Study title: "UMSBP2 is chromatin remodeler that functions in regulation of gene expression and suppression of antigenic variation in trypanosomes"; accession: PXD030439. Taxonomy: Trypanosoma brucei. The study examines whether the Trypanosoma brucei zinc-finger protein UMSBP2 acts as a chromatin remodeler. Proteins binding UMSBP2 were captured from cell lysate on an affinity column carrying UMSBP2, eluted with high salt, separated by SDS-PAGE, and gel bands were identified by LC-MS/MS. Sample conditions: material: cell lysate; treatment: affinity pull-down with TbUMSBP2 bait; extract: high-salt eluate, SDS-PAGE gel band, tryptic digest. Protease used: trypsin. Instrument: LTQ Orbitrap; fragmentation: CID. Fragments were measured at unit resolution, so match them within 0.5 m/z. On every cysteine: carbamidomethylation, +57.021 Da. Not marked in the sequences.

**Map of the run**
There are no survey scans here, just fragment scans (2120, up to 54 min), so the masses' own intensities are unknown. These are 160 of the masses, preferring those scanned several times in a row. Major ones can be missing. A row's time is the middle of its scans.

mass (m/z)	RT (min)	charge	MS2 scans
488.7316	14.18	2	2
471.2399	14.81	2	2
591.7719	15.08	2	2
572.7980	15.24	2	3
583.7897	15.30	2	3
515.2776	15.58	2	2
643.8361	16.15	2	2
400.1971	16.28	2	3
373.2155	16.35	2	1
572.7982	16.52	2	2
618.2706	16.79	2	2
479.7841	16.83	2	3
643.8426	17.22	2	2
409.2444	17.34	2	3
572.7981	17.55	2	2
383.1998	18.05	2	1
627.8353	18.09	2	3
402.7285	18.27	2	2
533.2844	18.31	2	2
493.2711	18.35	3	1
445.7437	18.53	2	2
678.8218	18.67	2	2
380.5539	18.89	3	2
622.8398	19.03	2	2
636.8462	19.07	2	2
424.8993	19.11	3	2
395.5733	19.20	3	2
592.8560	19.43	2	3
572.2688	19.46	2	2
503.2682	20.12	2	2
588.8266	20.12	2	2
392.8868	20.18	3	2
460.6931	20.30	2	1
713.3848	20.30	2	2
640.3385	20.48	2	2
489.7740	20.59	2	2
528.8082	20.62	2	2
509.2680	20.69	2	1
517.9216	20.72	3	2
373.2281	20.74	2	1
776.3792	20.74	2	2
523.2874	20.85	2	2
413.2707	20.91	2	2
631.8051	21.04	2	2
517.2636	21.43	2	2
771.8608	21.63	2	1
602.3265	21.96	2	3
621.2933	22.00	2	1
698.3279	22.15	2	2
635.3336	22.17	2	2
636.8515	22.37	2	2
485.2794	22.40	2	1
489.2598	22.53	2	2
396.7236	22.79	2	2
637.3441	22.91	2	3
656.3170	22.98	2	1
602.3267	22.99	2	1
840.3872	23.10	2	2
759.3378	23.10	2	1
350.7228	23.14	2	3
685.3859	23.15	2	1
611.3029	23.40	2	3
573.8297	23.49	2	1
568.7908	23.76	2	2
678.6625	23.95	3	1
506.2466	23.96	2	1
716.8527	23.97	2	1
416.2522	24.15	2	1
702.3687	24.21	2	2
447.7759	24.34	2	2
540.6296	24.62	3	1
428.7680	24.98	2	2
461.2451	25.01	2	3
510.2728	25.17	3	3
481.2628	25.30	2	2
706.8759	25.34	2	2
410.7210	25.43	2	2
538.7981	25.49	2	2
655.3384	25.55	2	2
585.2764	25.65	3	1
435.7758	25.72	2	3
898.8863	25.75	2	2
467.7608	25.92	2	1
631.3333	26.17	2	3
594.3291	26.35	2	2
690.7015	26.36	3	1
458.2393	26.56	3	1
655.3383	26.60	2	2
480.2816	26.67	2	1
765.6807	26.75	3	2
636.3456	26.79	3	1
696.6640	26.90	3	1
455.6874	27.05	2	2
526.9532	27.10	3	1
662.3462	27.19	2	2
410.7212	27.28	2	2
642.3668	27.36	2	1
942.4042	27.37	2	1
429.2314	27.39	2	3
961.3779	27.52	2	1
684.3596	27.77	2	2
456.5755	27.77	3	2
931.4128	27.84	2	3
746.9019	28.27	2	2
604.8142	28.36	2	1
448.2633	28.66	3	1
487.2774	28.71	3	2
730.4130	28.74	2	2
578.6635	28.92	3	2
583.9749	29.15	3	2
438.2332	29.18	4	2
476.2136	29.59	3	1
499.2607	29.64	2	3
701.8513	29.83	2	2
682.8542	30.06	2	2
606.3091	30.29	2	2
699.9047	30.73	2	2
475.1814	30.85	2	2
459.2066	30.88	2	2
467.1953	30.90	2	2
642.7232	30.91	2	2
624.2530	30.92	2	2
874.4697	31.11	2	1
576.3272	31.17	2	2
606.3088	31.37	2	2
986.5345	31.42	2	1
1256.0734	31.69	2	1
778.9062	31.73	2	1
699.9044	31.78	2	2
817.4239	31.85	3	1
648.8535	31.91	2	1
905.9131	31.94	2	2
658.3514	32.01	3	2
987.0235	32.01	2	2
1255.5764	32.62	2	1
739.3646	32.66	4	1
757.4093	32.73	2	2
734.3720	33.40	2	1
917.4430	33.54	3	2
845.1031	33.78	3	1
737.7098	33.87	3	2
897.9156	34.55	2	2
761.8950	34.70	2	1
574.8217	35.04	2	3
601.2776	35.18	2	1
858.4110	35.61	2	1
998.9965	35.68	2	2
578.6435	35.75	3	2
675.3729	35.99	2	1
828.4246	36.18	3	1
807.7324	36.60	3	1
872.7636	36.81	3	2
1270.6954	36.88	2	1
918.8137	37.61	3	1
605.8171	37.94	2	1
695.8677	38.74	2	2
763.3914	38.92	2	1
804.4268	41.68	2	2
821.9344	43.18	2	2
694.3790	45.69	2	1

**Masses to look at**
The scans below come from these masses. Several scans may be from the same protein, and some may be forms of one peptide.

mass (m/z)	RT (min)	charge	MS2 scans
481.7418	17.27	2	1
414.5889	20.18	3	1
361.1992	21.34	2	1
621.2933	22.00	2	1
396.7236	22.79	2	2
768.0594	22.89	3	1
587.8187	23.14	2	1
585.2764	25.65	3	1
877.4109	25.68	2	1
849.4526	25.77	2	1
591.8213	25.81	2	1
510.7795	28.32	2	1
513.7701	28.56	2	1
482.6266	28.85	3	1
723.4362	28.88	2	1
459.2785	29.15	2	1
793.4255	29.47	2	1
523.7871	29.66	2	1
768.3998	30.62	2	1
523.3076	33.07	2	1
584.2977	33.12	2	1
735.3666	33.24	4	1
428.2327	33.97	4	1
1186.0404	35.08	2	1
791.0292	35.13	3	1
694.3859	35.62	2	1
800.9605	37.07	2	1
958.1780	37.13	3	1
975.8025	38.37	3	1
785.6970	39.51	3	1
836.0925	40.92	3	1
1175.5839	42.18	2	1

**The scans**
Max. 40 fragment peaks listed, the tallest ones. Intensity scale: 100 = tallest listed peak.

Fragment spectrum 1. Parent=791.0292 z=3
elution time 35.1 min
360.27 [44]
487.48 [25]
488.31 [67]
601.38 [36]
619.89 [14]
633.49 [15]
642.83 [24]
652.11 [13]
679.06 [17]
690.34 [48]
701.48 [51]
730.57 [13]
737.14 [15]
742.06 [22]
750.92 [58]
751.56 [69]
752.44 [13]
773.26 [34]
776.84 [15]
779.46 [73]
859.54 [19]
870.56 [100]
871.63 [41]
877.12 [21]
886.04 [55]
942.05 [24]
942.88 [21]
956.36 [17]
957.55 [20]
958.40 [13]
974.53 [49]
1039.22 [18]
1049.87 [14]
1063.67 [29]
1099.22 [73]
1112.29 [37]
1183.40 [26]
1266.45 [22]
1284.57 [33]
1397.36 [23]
Likeliest peptide: IYVDM(+15.99)EDTEATLDEELQNAR
Match confidence: 90%
Assigned peaks:
ion	m/z
y3	360.27
y4	488.31
y5	601.38
y6	730.57
y7	859.54
y8	974.53
b10	1183.40
b11	1284.57
b11(2+)	642.83
b15(2+)	886.04
b18(2+)	1063.67
b19(2+)	1099.22
y8-NH3	957.55
y18-H2O(2+)	1039.22
b12-H2O(2+)	690.34
b15-H2O(2+)	877.12
y8-NH3 isotope	958.40

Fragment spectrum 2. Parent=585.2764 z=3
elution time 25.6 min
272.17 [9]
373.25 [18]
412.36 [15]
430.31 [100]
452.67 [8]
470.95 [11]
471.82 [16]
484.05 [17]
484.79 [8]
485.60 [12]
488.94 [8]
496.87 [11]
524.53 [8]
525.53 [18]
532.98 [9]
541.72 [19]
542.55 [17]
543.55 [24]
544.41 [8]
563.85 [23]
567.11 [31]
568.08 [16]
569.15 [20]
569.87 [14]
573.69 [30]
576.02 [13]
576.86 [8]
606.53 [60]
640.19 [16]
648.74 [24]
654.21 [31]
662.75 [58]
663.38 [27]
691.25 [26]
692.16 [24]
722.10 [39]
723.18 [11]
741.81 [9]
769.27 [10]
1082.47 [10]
Likeliest peptide: YM(+15.99)REEELDEIGTPR
Match confidence: 99%
Assigned peaks:
ion	m/z
y2	272.17
y3	373.25
y4	430.31
y5	543.55
y12(2+)	722.10
b8	1082.47
b8(2+)	541.72
b9(2+)	606.53
b10(2+)	662.75
b11(2+)	691.25
b12(2+)	741.81
y4-H2O	412.36
b8-H2O(2+)	532.98
y5 isotope	544.41

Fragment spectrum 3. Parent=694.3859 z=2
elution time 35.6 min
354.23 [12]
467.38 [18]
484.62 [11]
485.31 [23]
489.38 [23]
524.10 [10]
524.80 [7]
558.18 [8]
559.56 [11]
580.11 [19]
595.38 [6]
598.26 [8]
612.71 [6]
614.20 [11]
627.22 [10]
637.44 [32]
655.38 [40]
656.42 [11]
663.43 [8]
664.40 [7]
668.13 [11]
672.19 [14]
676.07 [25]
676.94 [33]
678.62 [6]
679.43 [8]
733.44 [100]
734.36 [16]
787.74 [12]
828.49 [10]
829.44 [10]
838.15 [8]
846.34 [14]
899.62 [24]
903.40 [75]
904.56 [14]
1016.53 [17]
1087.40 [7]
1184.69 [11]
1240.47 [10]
Likeliest peptide: SGGVALGLPFPSTGK
Match confidence: 99%
Assigned peaks:
ion	m/z
y5	489.38
y7	733.44
y8	846.34
y9	903.40
y10	1016.53
b6	485.31
b8	655.38
b10	899.62
b13	1184.69
y8-H2O	828.49
y8-NH3	829.44
b5-H2O	354.23
b6-H2O	467.38
b8-H2O	637.44
b8 isotope	656.42
y9 isotope	904.56

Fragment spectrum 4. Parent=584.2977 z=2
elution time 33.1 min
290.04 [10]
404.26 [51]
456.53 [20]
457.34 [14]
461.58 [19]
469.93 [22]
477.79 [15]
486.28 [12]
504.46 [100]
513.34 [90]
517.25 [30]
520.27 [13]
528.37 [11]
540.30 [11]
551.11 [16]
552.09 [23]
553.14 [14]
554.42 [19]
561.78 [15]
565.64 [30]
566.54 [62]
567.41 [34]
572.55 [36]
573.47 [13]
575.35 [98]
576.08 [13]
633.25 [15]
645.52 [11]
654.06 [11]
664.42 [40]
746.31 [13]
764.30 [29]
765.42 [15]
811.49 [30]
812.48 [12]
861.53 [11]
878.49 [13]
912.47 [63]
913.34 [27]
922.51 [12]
Likeliest peptide: AALTM(+15.99)FLNDR
Match confidence: 99%
Assigned peaks:
ion	m/z
y3	404.26
y4	517.25
y5	664.42
y6	811.49
y7	912.47
y8(2+)	513.34
b8	878.49
b5-H2O	486.28
b8-NH3	861.53
b5 or y8-H2O(2+)	504.46
precursor-H2O(2+)	575.35
y6 isotope	812.48
y7 isotope	913.34

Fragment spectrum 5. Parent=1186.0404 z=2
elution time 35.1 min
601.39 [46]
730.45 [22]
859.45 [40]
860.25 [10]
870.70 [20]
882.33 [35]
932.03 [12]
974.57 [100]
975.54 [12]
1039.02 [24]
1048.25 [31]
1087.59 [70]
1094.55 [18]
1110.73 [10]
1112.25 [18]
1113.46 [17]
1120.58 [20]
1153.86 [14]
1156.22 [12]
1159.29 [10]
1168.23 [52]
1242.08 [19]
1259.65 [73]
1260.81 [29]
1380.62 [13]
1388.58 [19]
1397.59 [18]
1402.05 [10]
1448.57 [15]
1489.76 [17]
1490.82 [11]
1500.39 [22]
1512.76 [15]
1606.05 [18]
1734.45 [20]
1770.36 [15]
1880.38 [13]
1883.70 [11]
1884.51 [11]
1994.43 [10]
The same neutral mass as scan 1, in a different charge state and at about the same time. Recurring here: scan 1's y5, y6, y7 and y8.
Likeliest peptide: IYVDM(+15.99)EDTEATLDEELQNAR
Match confidence: 99%
Assigned peaks:
ion	m/z
y5	601.39
y6	730.45
y7	859.45
y8	974.57
y9	1087.59
y11	1259.65
y12	1388.58
y13	1489.76
y18(2+)	1048.25
b7	882.33
b12	1397.59
b13	1512.76
b16	1883.70
y16-H2O(2+)	932.03
y18-H2O(2+)	1039.02
y19-H2O(2+)	1120.58
b9-H2O	1094.55
y7 isotope	860.25
y8 isotope	975.54
y11 isotope	1260.81
y13 isotope	1490.82
b16 isotope	1884.51

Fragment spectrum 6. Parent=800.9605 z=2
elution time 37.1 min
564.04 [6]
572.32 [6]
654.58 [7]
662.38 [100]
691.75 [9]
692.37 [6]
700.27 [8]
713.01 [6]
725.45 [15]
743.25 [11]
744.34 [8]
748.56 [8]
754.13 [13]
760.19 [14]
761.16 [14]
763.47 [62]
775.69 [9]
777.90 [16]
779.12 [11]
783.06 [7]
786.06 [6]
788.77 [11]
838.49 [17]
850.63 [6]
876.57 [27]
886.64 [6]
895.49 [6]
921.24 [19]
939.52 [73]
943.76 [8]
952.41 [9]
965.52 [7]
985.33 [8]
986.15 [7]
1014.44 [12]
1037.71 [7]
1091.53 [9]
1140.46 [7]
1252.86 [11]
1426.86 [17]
Likeliest peptide: AALVLEQLTPQYVR
Match confidence: 90%
Assigned peaks:
ion	m/z
y5	662.38
y6	763.47
y7	876.57
b7	725.45
b8	838.49
b9	939.52
b13	1426.86

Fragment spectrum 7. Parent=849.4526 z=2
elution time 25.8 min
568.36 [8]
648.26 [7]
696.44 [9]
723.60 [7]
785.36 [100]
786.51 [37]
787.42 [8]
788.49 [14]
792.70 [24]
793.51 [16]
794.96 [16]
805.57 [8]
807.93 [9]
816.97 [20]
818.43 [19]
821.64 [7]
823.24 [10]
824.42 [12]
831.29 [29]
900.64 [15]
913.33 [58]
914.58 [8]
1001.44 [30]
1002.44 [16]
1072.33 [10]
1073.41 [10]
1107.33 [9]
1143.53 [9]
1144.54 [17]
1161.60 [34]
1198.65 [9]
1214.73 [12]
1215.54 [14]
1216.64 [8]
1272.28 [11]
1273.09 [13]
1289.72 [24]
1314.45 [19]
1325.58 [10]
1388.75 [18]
Likeliest peptide: no peptide assigned

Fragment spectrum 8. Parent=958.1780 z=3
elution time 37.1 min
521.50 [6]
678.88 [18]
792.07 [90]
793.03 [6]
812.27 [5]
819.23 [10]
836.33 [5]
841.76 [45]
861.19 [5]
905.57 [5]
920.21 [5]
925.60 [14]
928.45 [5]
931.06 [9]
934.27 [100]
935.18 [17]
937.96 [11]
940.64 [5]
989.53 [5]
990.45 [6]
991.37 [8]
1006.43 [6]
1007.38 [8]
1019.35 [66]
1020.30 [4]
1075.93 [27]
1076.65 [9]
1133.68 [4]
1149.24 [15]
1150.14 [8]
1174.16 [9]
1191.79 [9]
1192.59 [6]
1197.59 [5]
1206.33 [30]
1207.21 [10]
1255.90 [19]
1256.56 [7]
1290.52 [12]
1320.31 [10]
Likeliest peptide: AYGAVNM(+15.99)LGIGQVPEPAFSRPNDVLIK
Match confidence: 90%
Assigned peaks:
ion	m/z
y9(2+)	521.50
y12(2+)	678.88
y14(2+)	792.07
y15(2+)	841.76
y16(2+)	905.57
y17(2+)	934.27
y18(2+)	990.45
y19(2+)	1019.35
y20(2+)	1075.93
y21(2+)	1149.24
y22(2+)	1206.33
y23(2+)	1255.90
y24(3+)	861.19
b8	836.33
b10	1006.43
b13	1290.52
b8-NH3	819.23
b10-NH3	989.53

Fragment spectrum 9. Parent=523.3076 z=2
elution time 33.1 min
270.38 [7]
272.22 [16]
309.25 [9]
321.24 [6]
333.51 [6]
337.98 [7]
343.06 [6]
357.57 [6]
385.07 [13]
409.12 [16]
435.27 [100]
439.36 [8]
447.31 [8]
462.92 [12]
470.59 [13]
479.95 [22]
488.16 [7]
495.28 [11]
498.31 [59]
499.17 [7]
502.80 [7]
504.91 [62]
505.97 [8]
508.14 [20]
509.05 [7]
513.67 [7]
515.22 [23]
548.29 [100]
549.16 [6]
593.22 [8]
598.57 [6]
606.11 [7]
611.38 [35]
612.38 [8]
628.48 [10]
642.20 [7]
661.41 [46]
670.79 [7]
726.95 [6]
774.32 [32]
Likeliest peptide: VGDLLIYPR
Match confidence: 99%
Assigned peaks:
ion	m/z
y3	435.27
y4	548.29
y5	661.41
b4	385.07
b5	498.31
b6	611.38
y2 or b3	272.22
y6 or b7	774.32
b5 isotope	499.17
y4 isotope	549.16
b6 isotope	612.38

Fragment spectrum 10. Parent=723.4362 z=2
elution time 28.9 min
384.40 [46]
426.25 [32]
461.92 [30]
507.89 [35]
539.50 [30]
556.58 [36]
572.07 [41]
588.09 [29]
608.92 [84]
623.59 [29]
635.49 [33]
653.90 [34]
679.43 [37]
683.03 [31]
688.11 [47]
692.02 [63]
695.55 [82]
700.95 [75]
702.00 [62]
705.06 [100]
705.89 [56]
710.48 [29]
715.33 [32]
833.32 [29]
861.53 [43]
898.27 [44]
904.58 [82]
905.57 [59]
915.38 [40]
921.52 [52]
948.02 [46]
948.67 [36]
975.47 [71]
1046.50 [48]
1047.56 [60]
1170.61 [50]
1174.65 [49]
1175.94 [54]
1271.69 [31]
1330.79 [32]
Likeliest peptide: VGILAAPERGPIPR
Match confidence: 90%
Assigned peaks:
ion	m/z
y5	539.50
y6	695.55
y8	921.52
b12	1174.65
b12(2+)	588.09
b13	1271.69

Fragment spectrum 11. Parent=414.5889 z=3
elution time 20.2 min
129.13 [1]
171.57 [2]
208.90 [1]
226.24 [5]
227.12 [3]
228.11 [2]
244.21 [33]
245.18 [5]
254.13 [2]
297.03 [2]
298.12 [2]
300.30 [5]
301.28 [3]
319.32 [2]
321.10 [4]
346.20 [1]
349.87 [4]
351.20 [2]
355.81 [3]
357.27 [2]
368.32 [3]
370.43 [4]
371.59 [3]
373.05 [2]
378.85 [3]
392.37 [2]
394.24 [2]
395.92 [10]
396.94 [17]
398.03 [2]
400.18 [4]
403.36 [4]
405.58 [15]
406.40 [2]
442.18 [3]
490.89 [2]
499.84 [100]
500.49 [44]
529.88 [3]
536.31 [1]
Likeliest peptide: not identified

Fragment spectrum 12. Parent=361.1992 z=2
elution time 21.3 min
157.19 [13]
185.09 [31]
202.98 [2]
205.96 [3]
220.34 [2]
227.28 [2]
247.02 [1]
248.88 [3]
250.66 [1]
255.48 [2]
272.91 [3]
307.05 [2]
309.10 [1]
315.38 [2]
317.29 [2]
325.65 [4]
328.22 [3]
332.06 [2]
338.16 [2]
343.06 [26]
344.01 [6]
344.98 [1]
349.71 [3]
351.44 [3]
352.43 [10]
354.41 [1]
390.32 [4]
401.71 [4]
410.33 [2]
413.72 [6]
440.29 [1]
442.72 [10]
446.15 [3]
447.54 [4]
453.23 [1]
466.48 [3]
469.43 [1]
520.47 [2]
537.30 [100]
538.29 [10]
Likeliest peptide: ALGFDAK
Match confidence: 60%
Assigned peaks:
ion	m/z
y5	537.30
b2	185.09
a2	157.19
precursor-H2O(2+)	352.43
y5 isotope	538.29

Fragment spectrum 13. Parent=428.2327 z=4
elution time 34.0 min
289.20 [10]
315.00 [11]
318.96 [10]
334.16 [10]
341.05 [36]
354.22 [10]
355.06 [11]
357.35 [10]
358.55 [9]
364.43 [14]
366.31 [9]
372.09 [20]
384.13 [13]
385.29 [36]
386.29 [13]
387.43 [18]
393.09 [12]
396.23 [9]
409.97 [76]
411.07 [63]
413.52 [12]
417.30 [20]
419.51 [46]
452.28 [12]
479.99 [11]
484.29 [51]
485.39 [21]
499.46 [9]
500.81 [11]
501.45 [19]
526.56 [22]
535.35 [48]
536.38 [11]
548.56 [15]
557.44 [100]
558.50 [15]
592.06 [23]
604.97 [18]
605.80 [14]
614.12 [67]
Likeliest peptide: not identified

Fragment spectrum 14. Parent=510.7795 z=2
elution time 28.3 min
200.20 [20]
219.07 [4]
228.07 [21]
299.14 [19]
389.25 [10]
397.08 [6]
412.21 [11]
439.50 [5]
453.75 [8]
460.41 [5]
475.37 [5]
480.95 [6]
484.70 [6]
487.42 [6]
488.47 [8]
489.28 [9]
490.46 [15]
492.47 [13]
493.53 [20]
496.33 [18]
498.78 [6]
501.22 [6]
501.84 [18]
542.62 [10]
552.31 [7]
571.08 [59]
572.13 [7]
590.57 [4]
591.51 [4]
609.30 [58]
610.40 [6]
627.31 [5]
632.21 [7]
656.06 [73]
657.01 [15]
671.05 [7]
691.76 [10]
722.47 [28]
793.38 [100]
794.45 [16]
Likeliest peptide: NIALGYVDR
Match confidence: 99%
Assigned peaks:
ion	m/z
y3	389.25
y4	552.31
y5	609.30
y6	722.47
y7	793.38
y8(2+)	453.75
b2	228.07
b3	299.14
b4	412.21
b6	632.21
a2	200.20
precursor-H2O(2+)	501.84
y5 isotope	610.40
y7 isotope	794.45

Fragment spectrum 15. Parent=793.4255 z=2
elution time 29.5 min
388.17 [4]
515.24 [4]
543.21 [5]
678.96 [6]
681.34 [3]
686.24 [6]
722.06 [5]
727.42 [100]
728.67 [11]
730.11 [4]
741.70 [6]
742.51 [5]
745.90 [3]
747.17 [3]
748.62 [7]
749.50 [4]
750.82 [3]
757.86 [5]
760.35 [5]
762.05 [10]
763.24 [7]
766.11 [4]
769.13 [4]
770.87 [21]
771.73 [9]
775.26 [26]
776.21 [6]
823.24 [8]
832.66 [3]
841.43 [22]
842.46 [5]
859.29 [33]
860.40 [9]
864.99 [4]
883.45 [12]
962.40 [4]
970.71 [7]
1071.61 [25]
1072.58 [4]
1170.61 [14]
Likeliest peptide: CVGVVTSGVPSPTLGR
Match confidence: 90%
Assigned peaks:
ion	m/z
y5	543.21
y7	727.42
y9	883.45
y11	1071.61
y12	1170.61
b5	515.24
b8	760.35
b9	859.29
b9-H2O	841.43
a4	388.17
b9-H2O isotope	842.46
b9 isotope	860.40
y11 isotope	1072.58

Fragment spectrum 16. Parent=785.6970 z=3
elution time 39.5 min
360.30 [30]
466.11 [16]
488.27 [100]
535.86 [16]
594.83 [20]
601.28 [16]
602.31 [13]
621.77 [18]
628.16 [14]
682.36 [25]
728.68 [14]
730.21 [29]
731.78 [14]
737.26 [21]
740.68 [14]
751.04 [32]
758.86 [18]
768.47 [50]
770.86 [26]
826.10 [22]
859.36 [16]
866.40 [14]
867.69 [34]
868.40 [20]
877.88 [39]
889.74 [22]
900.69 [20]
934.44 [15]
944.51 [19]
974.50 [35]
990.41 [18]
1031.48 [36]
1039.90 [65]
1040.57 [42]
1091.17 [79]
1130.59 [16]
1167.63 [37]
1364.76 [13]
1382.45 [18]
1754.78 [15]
Against scan 1, this peptide measures about 16.00 Da lighter. Recurring here: scan 1's y3, y4, y5, y6, y7 and y8. Moved by the same mass, divided by the ion's charge: scan 1's b10 to 1167.63, b15(2+) to 877.88, b19(2+) to 1091.17.
Likeliest peptide: IYVDMEDTEATLDEELQNAR
Match confidence: 99%
Assigned peaks:
ion	m/z
y3	360.30
y4	488.27
y5	601.28
y6	730.21
y7	859.36
y8	974.50
y10(2+)	594.83
y15(2+)	867.69
y17(2+)	990.41
y18(2+)	1039.90
b7	866.40
b10	1167.63
b15	1754.78
b15(2+)	877.88
b16(2+)	934.44
b19(2+)	1091.17
b12-H2O(2+)	682.36

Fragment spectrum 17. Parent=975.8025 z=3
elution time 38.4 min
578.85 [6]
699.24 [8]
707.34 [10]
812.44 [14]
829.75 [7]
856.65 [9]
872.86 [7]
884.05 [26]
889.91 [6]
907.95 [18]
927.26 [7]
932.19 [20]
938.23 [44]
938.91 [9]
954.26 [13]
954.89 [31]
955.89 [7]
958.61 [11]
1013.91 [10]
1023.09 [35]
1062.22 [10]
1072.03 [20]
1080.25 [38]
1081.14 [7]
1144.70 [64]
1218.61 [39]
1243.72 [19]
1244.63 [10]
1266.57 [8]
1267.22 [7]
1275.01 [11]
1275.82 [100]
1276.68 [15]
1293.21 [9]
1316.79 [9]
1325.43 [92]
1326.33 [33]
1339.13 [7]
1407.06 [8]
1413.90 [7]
Likeliest peptide: IYVDM(+15.99)EDTEATLDEELQNARQNLAK
Match confidence: 90%
Assigned peaks:
ion	m/z
y12	1413.90
y12(2+)	707.34
y16(2+)	907.95
y19(2+)	1080.25
y20(2+)	1144.70
y22(2+)	1275.82
y23(2+)	1325.43
y23(3+)	884.05
y24(2+)	1407.06
y24(3+)	938.23
b12(2+)	699.24

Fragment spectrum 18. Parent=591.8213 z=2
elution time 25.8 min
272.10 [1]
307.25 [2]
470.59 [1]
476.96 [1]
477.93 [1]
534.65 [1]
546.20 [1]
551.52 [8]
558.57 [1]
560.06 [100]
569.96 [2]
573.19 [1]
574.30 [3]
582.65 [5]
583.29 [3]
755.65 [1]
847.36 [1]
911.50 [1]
Likeliest peptide: RDYVITM(+15.99)IR
Match confidence: 90%
Assigned peaks:
ion	m/z
precursor-H2O(2+)	582.65

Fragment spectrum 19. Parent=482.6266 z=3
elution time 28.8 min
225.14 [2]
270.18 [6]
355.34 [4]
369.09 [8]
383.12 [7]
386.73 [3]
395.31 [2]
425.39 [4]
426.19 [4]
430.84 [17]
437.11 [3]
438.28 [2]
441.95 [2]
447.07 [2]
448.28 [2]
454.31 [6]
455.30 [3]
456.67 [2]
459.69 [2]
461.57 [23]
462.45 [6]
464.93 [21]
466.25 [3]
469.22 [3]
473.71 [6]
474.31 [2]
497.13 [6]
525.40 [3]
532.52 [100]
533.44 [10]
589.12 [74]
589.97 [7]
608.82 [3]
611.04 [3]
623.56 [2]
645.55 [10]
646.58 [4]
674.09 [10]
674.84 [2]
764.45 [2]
Likeliest peptide: VGILAAPERGPIPR
Match confidence: 90%
Assigned peaks:
ion	m/z
y8(2+)	461.57
y10(2+)	532.52
y11(2+)	589.12
y12(2+)	645.55
y12(3+)	430.84
y13(2+)	674.09
b4	383.12
b6	525.40

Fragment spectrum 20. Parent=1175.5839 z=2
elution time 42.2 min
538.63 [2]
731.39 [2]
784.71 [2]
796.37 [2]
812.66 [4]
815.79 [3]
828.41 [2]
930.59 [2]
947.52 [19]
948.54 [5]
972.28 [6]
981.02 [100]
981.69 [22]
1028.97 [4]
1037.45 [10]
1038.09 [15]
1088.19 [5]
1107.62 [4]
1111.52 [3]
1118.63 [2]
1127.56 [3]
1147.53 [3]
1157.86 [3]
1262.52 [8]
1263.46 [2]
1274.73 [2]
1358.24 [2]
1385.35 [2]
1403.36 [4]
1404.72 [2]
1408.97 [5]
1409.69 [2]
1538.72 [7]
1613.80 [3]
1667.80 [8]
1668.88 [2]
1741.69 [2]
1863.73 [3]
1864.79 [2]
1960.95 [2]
Likeliest peptide: FELPPVEEFDAEPLQAYVEK
Match confidence: 99%
Assigned peaks:
ion	m/z
y8	947.52
y10	1147.53
y11	1262.52
y12	1409.69
y13	1538.72
y14	1667.80
y16	1863.73
y17	1960.95
y17(2+)	981.02
y18(2+)	1037.45
b11	1274.73
b12	1403.36
b14	1613.80
b15	1741.69
y8 isotope	948.54
y11 isotope	1263.46
y14 isotope	1668.88
y16 isotope	1864.79

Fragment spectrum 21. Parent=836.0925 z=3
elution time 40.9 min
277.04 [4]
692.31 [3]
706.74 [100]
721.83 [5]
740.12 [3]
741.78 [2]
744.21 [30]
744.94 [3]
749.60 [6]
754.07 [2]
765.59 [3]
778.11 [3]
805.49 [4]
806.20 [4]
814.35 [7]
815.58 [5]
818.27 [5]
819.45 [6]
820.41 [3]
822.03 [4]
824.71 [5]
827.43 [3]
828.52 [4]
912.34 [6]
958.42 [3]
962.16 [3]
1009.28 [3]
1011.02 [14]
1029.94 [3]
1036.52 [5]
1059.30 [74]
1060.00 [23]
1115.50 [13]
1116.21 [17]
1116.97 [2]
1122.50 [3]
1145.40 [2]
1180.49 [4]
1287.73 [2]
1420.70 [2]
Likeliest peptide: FELPPVEEFDAEPLQAYVEKR
Match confidence: 90%
Assigned peaks:
ion	m/z
y6	765.59
y15(2+)	912.34
y16(2+)	962.16
y18(2+)	1059.30
y18(3+)	706.74
y19(2+)	1115.50
y19(3+)	744.21
b2	277.04

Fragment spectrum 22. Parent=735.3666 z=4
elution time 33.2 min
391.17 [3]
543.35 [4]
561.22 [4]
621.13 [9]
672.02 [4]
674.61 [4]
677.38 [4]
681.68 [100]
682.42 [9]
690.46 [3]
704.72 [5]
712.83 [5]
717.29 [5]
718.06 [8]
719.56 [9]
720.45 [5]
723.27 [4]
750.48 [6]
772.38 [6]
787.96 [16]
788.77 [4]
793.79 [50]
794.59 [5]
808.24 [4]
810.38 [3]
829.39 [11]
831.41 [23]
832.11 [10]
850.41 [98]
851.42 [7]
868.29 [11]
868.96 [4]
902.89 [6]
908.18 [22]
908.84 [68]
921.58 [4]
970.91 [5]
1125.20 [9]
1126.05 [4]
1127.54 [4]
Likeliest peptide: unknown

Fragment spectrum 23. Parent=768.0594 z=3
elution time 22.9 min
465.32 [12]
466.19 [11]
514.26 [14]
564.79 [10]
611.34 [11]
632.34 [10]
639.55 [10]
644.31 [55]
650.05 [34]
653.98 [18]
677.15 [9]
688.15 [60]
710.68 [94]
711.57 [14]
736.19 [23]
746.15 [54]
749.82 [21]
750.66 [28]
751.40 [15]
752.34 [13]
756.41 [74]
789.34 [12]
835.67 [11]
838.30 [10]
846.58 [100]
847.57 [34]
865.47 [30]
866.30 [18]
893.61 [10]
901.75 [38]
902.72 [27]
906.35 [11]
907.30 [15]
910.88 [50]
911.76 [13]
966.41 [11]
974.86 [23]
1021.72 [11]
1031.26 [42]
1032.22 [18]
Likeliest peptide: QLLQQNSAPTEADASASESVKK
Match confidence: 99%
Assigned peaks:
ion	m/z
y8	835.67
y9	906.35
y10	1021.72
y14(2+)	710.68
y15(2+)	746.15
y16(2+)	789.34
y17(2+)	846.58
y17(3+)	564.79
y18(2+)	910.88
y19(2+)	974.86
y19(3+)	650.05
y20(2+)	1031.26
b4-H2O	465.32
b8-H2O	865.47
b12-H2O(2+)	632.34
b5 or y12(2+)	611.34
b8-H2O isotope	866.30

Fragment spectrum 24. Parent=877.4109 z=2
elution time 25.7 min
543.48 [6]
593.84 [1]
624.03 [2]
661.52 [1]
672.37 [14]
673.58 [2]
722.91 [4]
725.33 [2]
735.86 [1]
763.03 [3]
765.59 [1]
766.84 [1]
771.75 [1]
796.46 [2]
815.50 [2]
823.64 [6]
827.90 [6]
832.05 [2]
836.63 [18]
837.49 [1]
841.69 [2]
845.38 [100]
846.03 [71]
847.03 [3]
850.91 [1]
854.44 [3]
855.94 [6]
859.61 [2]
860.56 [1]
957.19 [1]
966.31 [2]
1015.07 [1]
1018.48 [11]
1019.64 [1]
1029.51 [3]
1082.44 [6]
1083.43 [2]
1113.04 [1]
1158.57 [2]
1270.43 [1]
Likeliest peptide: YM(+15.99)REEELDEIGTPR
Match confidence: 90%
Assigned peaks:
ion	m/z
y5	543.48
y6	672.37
y9	1029.51
b5	725.33
b6	854.44
b8	1082.44
b8 isotope	1083.43

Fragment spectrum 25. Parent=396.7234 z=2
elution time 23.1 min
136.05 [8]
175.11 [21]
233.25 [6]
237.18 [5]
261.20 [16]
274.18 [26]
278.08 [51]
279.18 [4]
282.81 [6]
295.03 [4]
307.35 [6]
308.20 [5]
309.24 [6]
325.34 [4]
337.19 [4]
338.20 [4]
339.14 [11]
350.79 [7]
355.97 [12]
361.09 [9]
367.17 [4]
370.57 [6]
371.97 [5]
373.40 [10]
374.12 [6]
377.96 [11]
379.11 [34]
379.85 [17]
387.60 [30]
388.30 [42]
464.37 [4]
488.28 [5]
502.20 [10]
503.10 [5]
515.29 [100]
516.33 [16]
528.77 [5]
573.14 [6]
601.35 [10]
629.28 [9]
Likeliest peptide: YNGALVR
Match confidence: 98%
Assigned peaks:
ion	m/z
y1	175.11
y2	274.18
y5	515.29
y6	629.28
b2	278.08
b2-NH3	261.20
b5-NH3	502.20
b6-NH3	601.35
precursor-H2O(2+)	387.60
y5 isotope	516.33

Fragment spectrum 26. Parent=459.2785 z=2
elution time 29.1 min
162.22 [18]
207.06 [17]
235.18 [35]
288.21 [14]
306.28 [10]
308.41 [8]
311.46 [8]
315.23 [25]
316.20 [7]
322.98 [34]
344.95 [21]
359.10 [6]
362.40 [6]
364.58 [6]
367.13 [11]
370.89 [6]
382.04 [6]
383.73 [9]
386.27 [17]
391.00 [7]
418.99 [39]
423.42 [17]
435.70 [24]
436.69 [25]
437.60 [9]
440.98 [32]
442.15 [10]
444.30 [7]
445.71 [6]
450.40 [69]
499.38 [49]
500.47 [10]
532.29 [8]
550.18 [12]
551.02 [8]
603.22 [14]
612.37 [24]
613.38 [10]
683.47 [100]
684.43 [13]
Likeliest peptide: FSALIAAPK
Match confidence: 99%
Assigned peaks:
ion	m/z
y3	315.23
y4	386.27
y5	499.38
y6	612.37
y7	683.47
b2	235.18
b3	306.28
b5	532.29
b3-H2O	288.21
a2	207.06
precursor-H2O(2+)	450.40
y5 isotope	500.47
y6 isotope	613.38
y7 isotope	684.43

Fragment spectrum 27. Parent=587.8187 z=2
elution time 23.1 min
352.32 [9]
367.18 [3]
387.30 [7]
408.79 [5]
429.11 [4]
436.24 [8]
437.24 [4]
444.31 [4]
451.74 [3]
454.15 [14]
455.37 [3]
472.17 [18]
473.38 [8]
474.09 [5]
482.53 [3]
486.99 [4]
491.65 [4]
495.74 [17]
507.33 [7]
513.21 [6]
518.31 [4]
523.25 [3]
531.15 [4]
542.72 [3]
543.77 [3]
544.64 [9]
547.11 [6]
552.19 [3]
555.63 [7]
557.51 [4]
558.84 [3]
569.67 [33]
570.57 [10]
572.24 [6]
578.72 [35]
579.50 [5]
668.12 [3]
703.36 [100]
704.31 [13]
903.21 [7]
Likeliest peptide: LASSLPVGQM(+15.99)R
Match confidence: 99%
Assigned peaks:
ion	m/z
y4	507.33
y6	703.36
y6(2+)	352.32
y9(2+)	495.74
b5	472.17
b5-H2O	454.15
precursor-H2O(2+)	578.72
y6 isotope	704.31

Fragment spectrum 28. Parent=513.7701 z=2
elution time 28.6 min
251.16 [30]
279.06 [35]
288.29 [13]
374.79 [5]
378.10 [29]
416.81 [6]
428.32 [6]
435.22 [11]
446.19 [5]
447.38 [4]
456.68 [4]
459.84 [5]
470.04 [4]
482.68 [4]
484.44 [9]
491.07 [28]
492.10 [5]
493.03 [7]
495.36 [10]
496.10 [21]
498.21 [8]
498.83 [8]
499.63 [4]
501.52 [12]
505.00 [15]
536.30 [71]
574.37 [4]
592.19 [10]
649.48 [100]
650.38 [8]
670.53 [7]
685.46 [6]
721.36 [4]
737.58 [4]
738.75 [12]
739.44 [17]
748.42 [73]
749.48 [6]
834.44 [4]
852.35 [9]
Likeliest peptide: DYVITM(+15.99)IR
Match confidence: 99%
Assigned peaks:
ion	m/z
y2	288.29
y3	435.22
y4	536.30
y5	649.48
y6	748.42
y6(2+)	374.79
b2	279.06
b3	378.10
b4	491.07
b5	592.19
b6	739.44
b7	852.35
b5-H2O	574.37
b6-H2O	721.36
b7-H2O	834.44
a2	251.16
precursor-H2O(2+)	505.00
b4 isotope	492.10
y5 isotope	650.38
y6 isotope	749.48

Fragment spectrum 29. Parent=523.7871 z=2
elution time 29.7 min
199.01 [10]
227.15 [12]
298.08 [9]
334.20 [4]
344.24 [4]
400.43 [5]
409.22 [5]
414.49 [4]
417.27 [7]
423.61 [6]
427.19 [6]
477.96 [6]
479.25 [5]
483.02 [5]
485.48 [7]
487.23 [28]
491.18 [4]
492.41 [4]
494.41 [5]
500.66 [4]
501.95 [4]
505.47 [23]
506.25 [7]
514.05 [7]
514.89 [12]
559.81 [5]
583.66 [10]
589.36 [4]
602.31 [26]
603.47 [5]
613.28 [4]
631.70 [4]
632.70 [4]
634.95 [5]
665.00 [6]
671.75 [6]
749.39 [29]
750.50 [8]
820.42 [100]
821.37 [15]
Likeliest peptide: LLAFDPNTR
Match confidence: 99%
Assigned peaks:
ion	m/z
y4	487.23
y5	602.31
y6	749.39
y7	820.42
b2	227.15
b3	298.08
b4-H2O	427.19
a4	417.27
precursor-H2O(2+)	514.89
y5 isotope	603.47
y6 isotope	750.50
y7 isotope	821.37

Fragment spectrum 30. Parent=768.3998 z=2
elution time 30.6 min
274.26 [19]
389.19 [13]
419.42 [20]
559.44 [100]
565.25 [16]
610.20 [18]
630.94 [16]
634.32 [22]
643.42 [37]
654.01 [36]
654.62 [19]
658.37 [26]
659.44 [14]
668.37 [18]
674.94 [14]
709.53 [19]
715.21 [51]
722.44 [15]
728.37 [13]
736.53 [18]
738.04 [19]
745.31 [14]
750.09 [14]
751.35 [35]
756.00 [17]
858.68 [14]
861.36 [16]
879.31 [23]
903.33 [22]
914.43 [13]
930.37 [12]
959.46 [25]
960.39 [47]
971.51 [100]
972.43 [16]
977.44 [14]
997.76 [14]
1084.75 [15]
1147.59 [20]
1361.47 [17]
Likeliest peptide: SYSNIGQQVGLDVR
Match confidence: 99%
Assigned peaks:
ion	m/z
y2	274.26
y3	389.19
y5	559.44
y6	658.37
y8	914.43
y9	971.51
y10	1084.75
y12(2+)	643.42
b5	565.25
b9	977.44
b11	1147.59
y12-H2O(2+)	634.32
b8-NH3	861.36
b9-H2O	959.46
b9-NH3	960.39
y6 isotope	659.44
y9 isotope	972.43

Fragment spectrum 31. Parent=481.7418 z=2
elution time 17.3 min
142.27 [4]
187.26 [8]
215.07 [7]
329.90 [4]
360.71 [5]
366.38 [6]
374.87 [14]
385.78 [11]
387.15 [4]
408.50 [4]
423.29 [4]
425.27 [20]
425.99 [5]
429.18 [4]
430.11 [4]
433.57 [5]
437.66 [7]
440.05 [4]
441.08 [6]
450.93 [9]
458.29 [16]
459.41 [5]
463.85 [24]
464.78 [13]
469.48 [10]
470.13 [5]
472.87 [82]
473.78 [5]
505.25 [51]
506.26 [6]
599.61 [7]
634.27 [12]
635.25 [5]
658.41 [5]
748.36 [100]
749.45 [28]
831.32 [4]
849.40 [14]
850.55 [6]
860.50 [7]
Likeliest peptide: ITNEGCLR
Match confidence: 98%
Assigned peaks:
ion	m/z
y4	505.25
y5	634.27
y6	748.36
y6(2+)	374.87
y7	849.40
y7(2+)	425.27
b2	215.07
b4	458.29
y7-H2O	831.32
a2	187.26
precursor-H2O(2+)	472.87
b4 isotope	459.41
y4 isotope	506.26
y5 isotope	635.25
y6 isotope	749.45
y7 isotope	850.55

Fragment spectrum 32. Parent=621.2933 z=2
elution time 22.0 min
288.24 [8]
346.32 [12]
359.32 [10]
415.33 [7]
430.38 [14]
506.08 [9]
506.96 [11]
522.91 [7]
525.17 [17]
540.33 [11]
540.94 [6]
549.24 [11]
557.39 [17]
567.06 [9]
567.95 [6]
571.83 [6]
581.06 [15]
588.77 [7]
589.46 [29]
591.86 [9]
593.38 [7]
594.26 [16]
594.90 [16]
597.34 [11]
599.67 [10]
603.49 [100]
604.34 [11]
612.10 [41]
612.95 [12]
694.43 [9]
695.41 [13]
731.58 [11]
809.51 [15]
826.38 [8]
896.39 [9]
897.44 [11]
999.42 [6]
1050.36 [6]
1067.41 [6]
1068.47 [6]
Likeliest peptide: GSNSSDTYAALR
Match confidence: 99%
Assigned peaks:
ion	m/z
y2	288.24
y3	359.32
y4	430.38
y5	593.38
y6	694.43
y7	809.51
y8	896.39
b4	346.32
b11	1067.41
y10-H2O(2+)	540.33
b5-H2O	415.33
precursor-H2O(2+)	612.10

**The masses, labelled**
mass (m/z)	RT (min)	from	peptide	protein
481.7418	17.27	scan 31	ITNEGCLR	Uncharacterized protein (Q387T8)
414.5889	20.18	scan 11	unlabelled	-
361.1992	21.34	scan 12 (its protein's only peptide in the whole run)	ALGFDAK (uncertain)	Tb04.1H19.410, if the peptide is right (rests on one peptide)
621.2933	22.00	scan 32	GSNSSDTYAALR	Phytanoyl-CoA dioxygenase (Q38CG4)
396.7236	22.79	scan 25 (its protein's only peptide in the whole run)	YNGALVR	Tb04.1D20.250 (rests on one peptide)
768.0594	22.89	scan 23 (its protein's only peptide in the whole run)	QLLQQNSAPTEADASASESVKK	U2 small nuclear ribonucleoprotein 40K (Q388G6) (rests on one peptide)
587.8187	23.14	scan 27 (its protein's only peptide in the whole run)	LASSLPVGQM(+15.99)R	Cilia- and flagella-associated protein 418 (Q581R2) (rests on one peptide)
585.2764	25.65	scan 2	YM(+15.99)REEELDEIGTPR	Uncharacterized protein (Q387T8)
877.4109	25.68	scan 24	YM(+15.99)REEELDEIGTPR	Uncharacterized protein (Q387T8)
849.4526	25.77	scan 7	unlabelled	-
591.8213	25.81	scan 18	RDYVITM(+15.99)IR	Uncharacterized protein (Q387T8)
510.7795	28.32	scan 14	NIALGYVDR	Aminomethyltransferase (Q383W2)
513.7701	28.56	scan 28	DYVITM(+15.99)IR	Uncharacterized protein (Q387T8)
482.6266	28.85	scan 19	VGILAAPERGPIPR	Aminomethyltransferase (Q383W2)
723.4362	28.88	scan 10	VGILAAPERGPIPR	Aminomethyltransferase (Q383W2)
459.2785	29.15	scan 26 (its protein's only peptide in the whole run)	FSALIAAPK	Uncharacterized protein (Q38DX4) (rests on one peptide)
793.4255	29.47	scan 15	CVGVVTSGVPSPTLGR	Aminomethyltransferase (Q383W2)
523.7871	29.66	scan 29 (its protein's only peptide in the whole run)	LLAFDPNTR	Mitogen-activated protein kinase 5, putative (Q586Y9) (rests on one peptide)
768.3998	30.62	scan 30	SYSNIGQQVGLDVR	Aminomethyltransferase (Q383W2)
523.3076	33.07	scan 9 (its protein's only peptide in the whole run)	VGDLLIYPR	28H13.80 (rests on one peptide)
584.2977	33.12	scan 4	AALTM(+15.99)FLNDR	Aminomethyltransferase (Q383W2)
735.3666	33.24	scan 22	unlabelled	-
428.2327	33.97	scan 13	unlabelled	-
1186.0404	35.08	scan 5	IYVDM(+15.99)EDTEATLDEELQNAR	Uncharacterized protein (Q387T8)
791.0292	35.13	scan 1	IYVDM(+15.99)EDTEATLDEELQNAR	Uncharacterized protein (Q387T8)
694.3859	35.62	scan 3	SGGVALGLPFPSTGK	Phytanoyl-CoA dioxygenase (Q38CG4)
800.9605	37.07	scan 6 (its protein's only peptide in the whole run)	AALVLEQLTPQYVR	RNA-binding protein (Q382B5) (rests on one peptide)
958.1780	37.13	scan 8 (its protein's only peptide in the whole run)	AYGAVNM(+15.99)LGIGQVPEPAFSRPNDVLIK	Tb03.48K5.760 (rests on one peptide)
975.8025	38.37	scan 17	IYVDM(+15.99)EDTEATLDEELQNARQNLAK	Uncharacterized protein (Q387T8)
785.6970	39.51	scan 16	IYVDMEDTEATLDEELQNAR	Uncharacterized protein (Q387T8)
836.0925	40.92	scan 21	FELPPVEEFDAEPLQAYVEKR	Uncharacterized protein (Q387T8)
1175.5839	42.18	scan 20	FELPPVEEFDAEPLQAYVEK	Uncharacterized protein (Q387T8)

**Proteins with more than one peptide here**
- Scans 1, 2, 5, 16, 17, 18, 20, 21, 24, 28 and 31: 8 peptides of Uncharacterized protein (Tb10.61.0540, Q387T8). These scans cover residues 53-60, 67-75, 205-225 and 247-285 of its 315 residues.
- Scans 3 and 32: 2 peptides of Phytanoyl-CoA dioxygenase (Tb10.70.7450, Q38CG4). These scans cover residues 19-33 and 121-132 of its 274 residues.
- Scans 4, 10, 14, 15, 19 and 30: 5 peptides of Aminomethyltransferase (Tb11.01.1440, Q383W2). These scans cover residues 86-95, 292-305 and 316-354 of its 375 residues.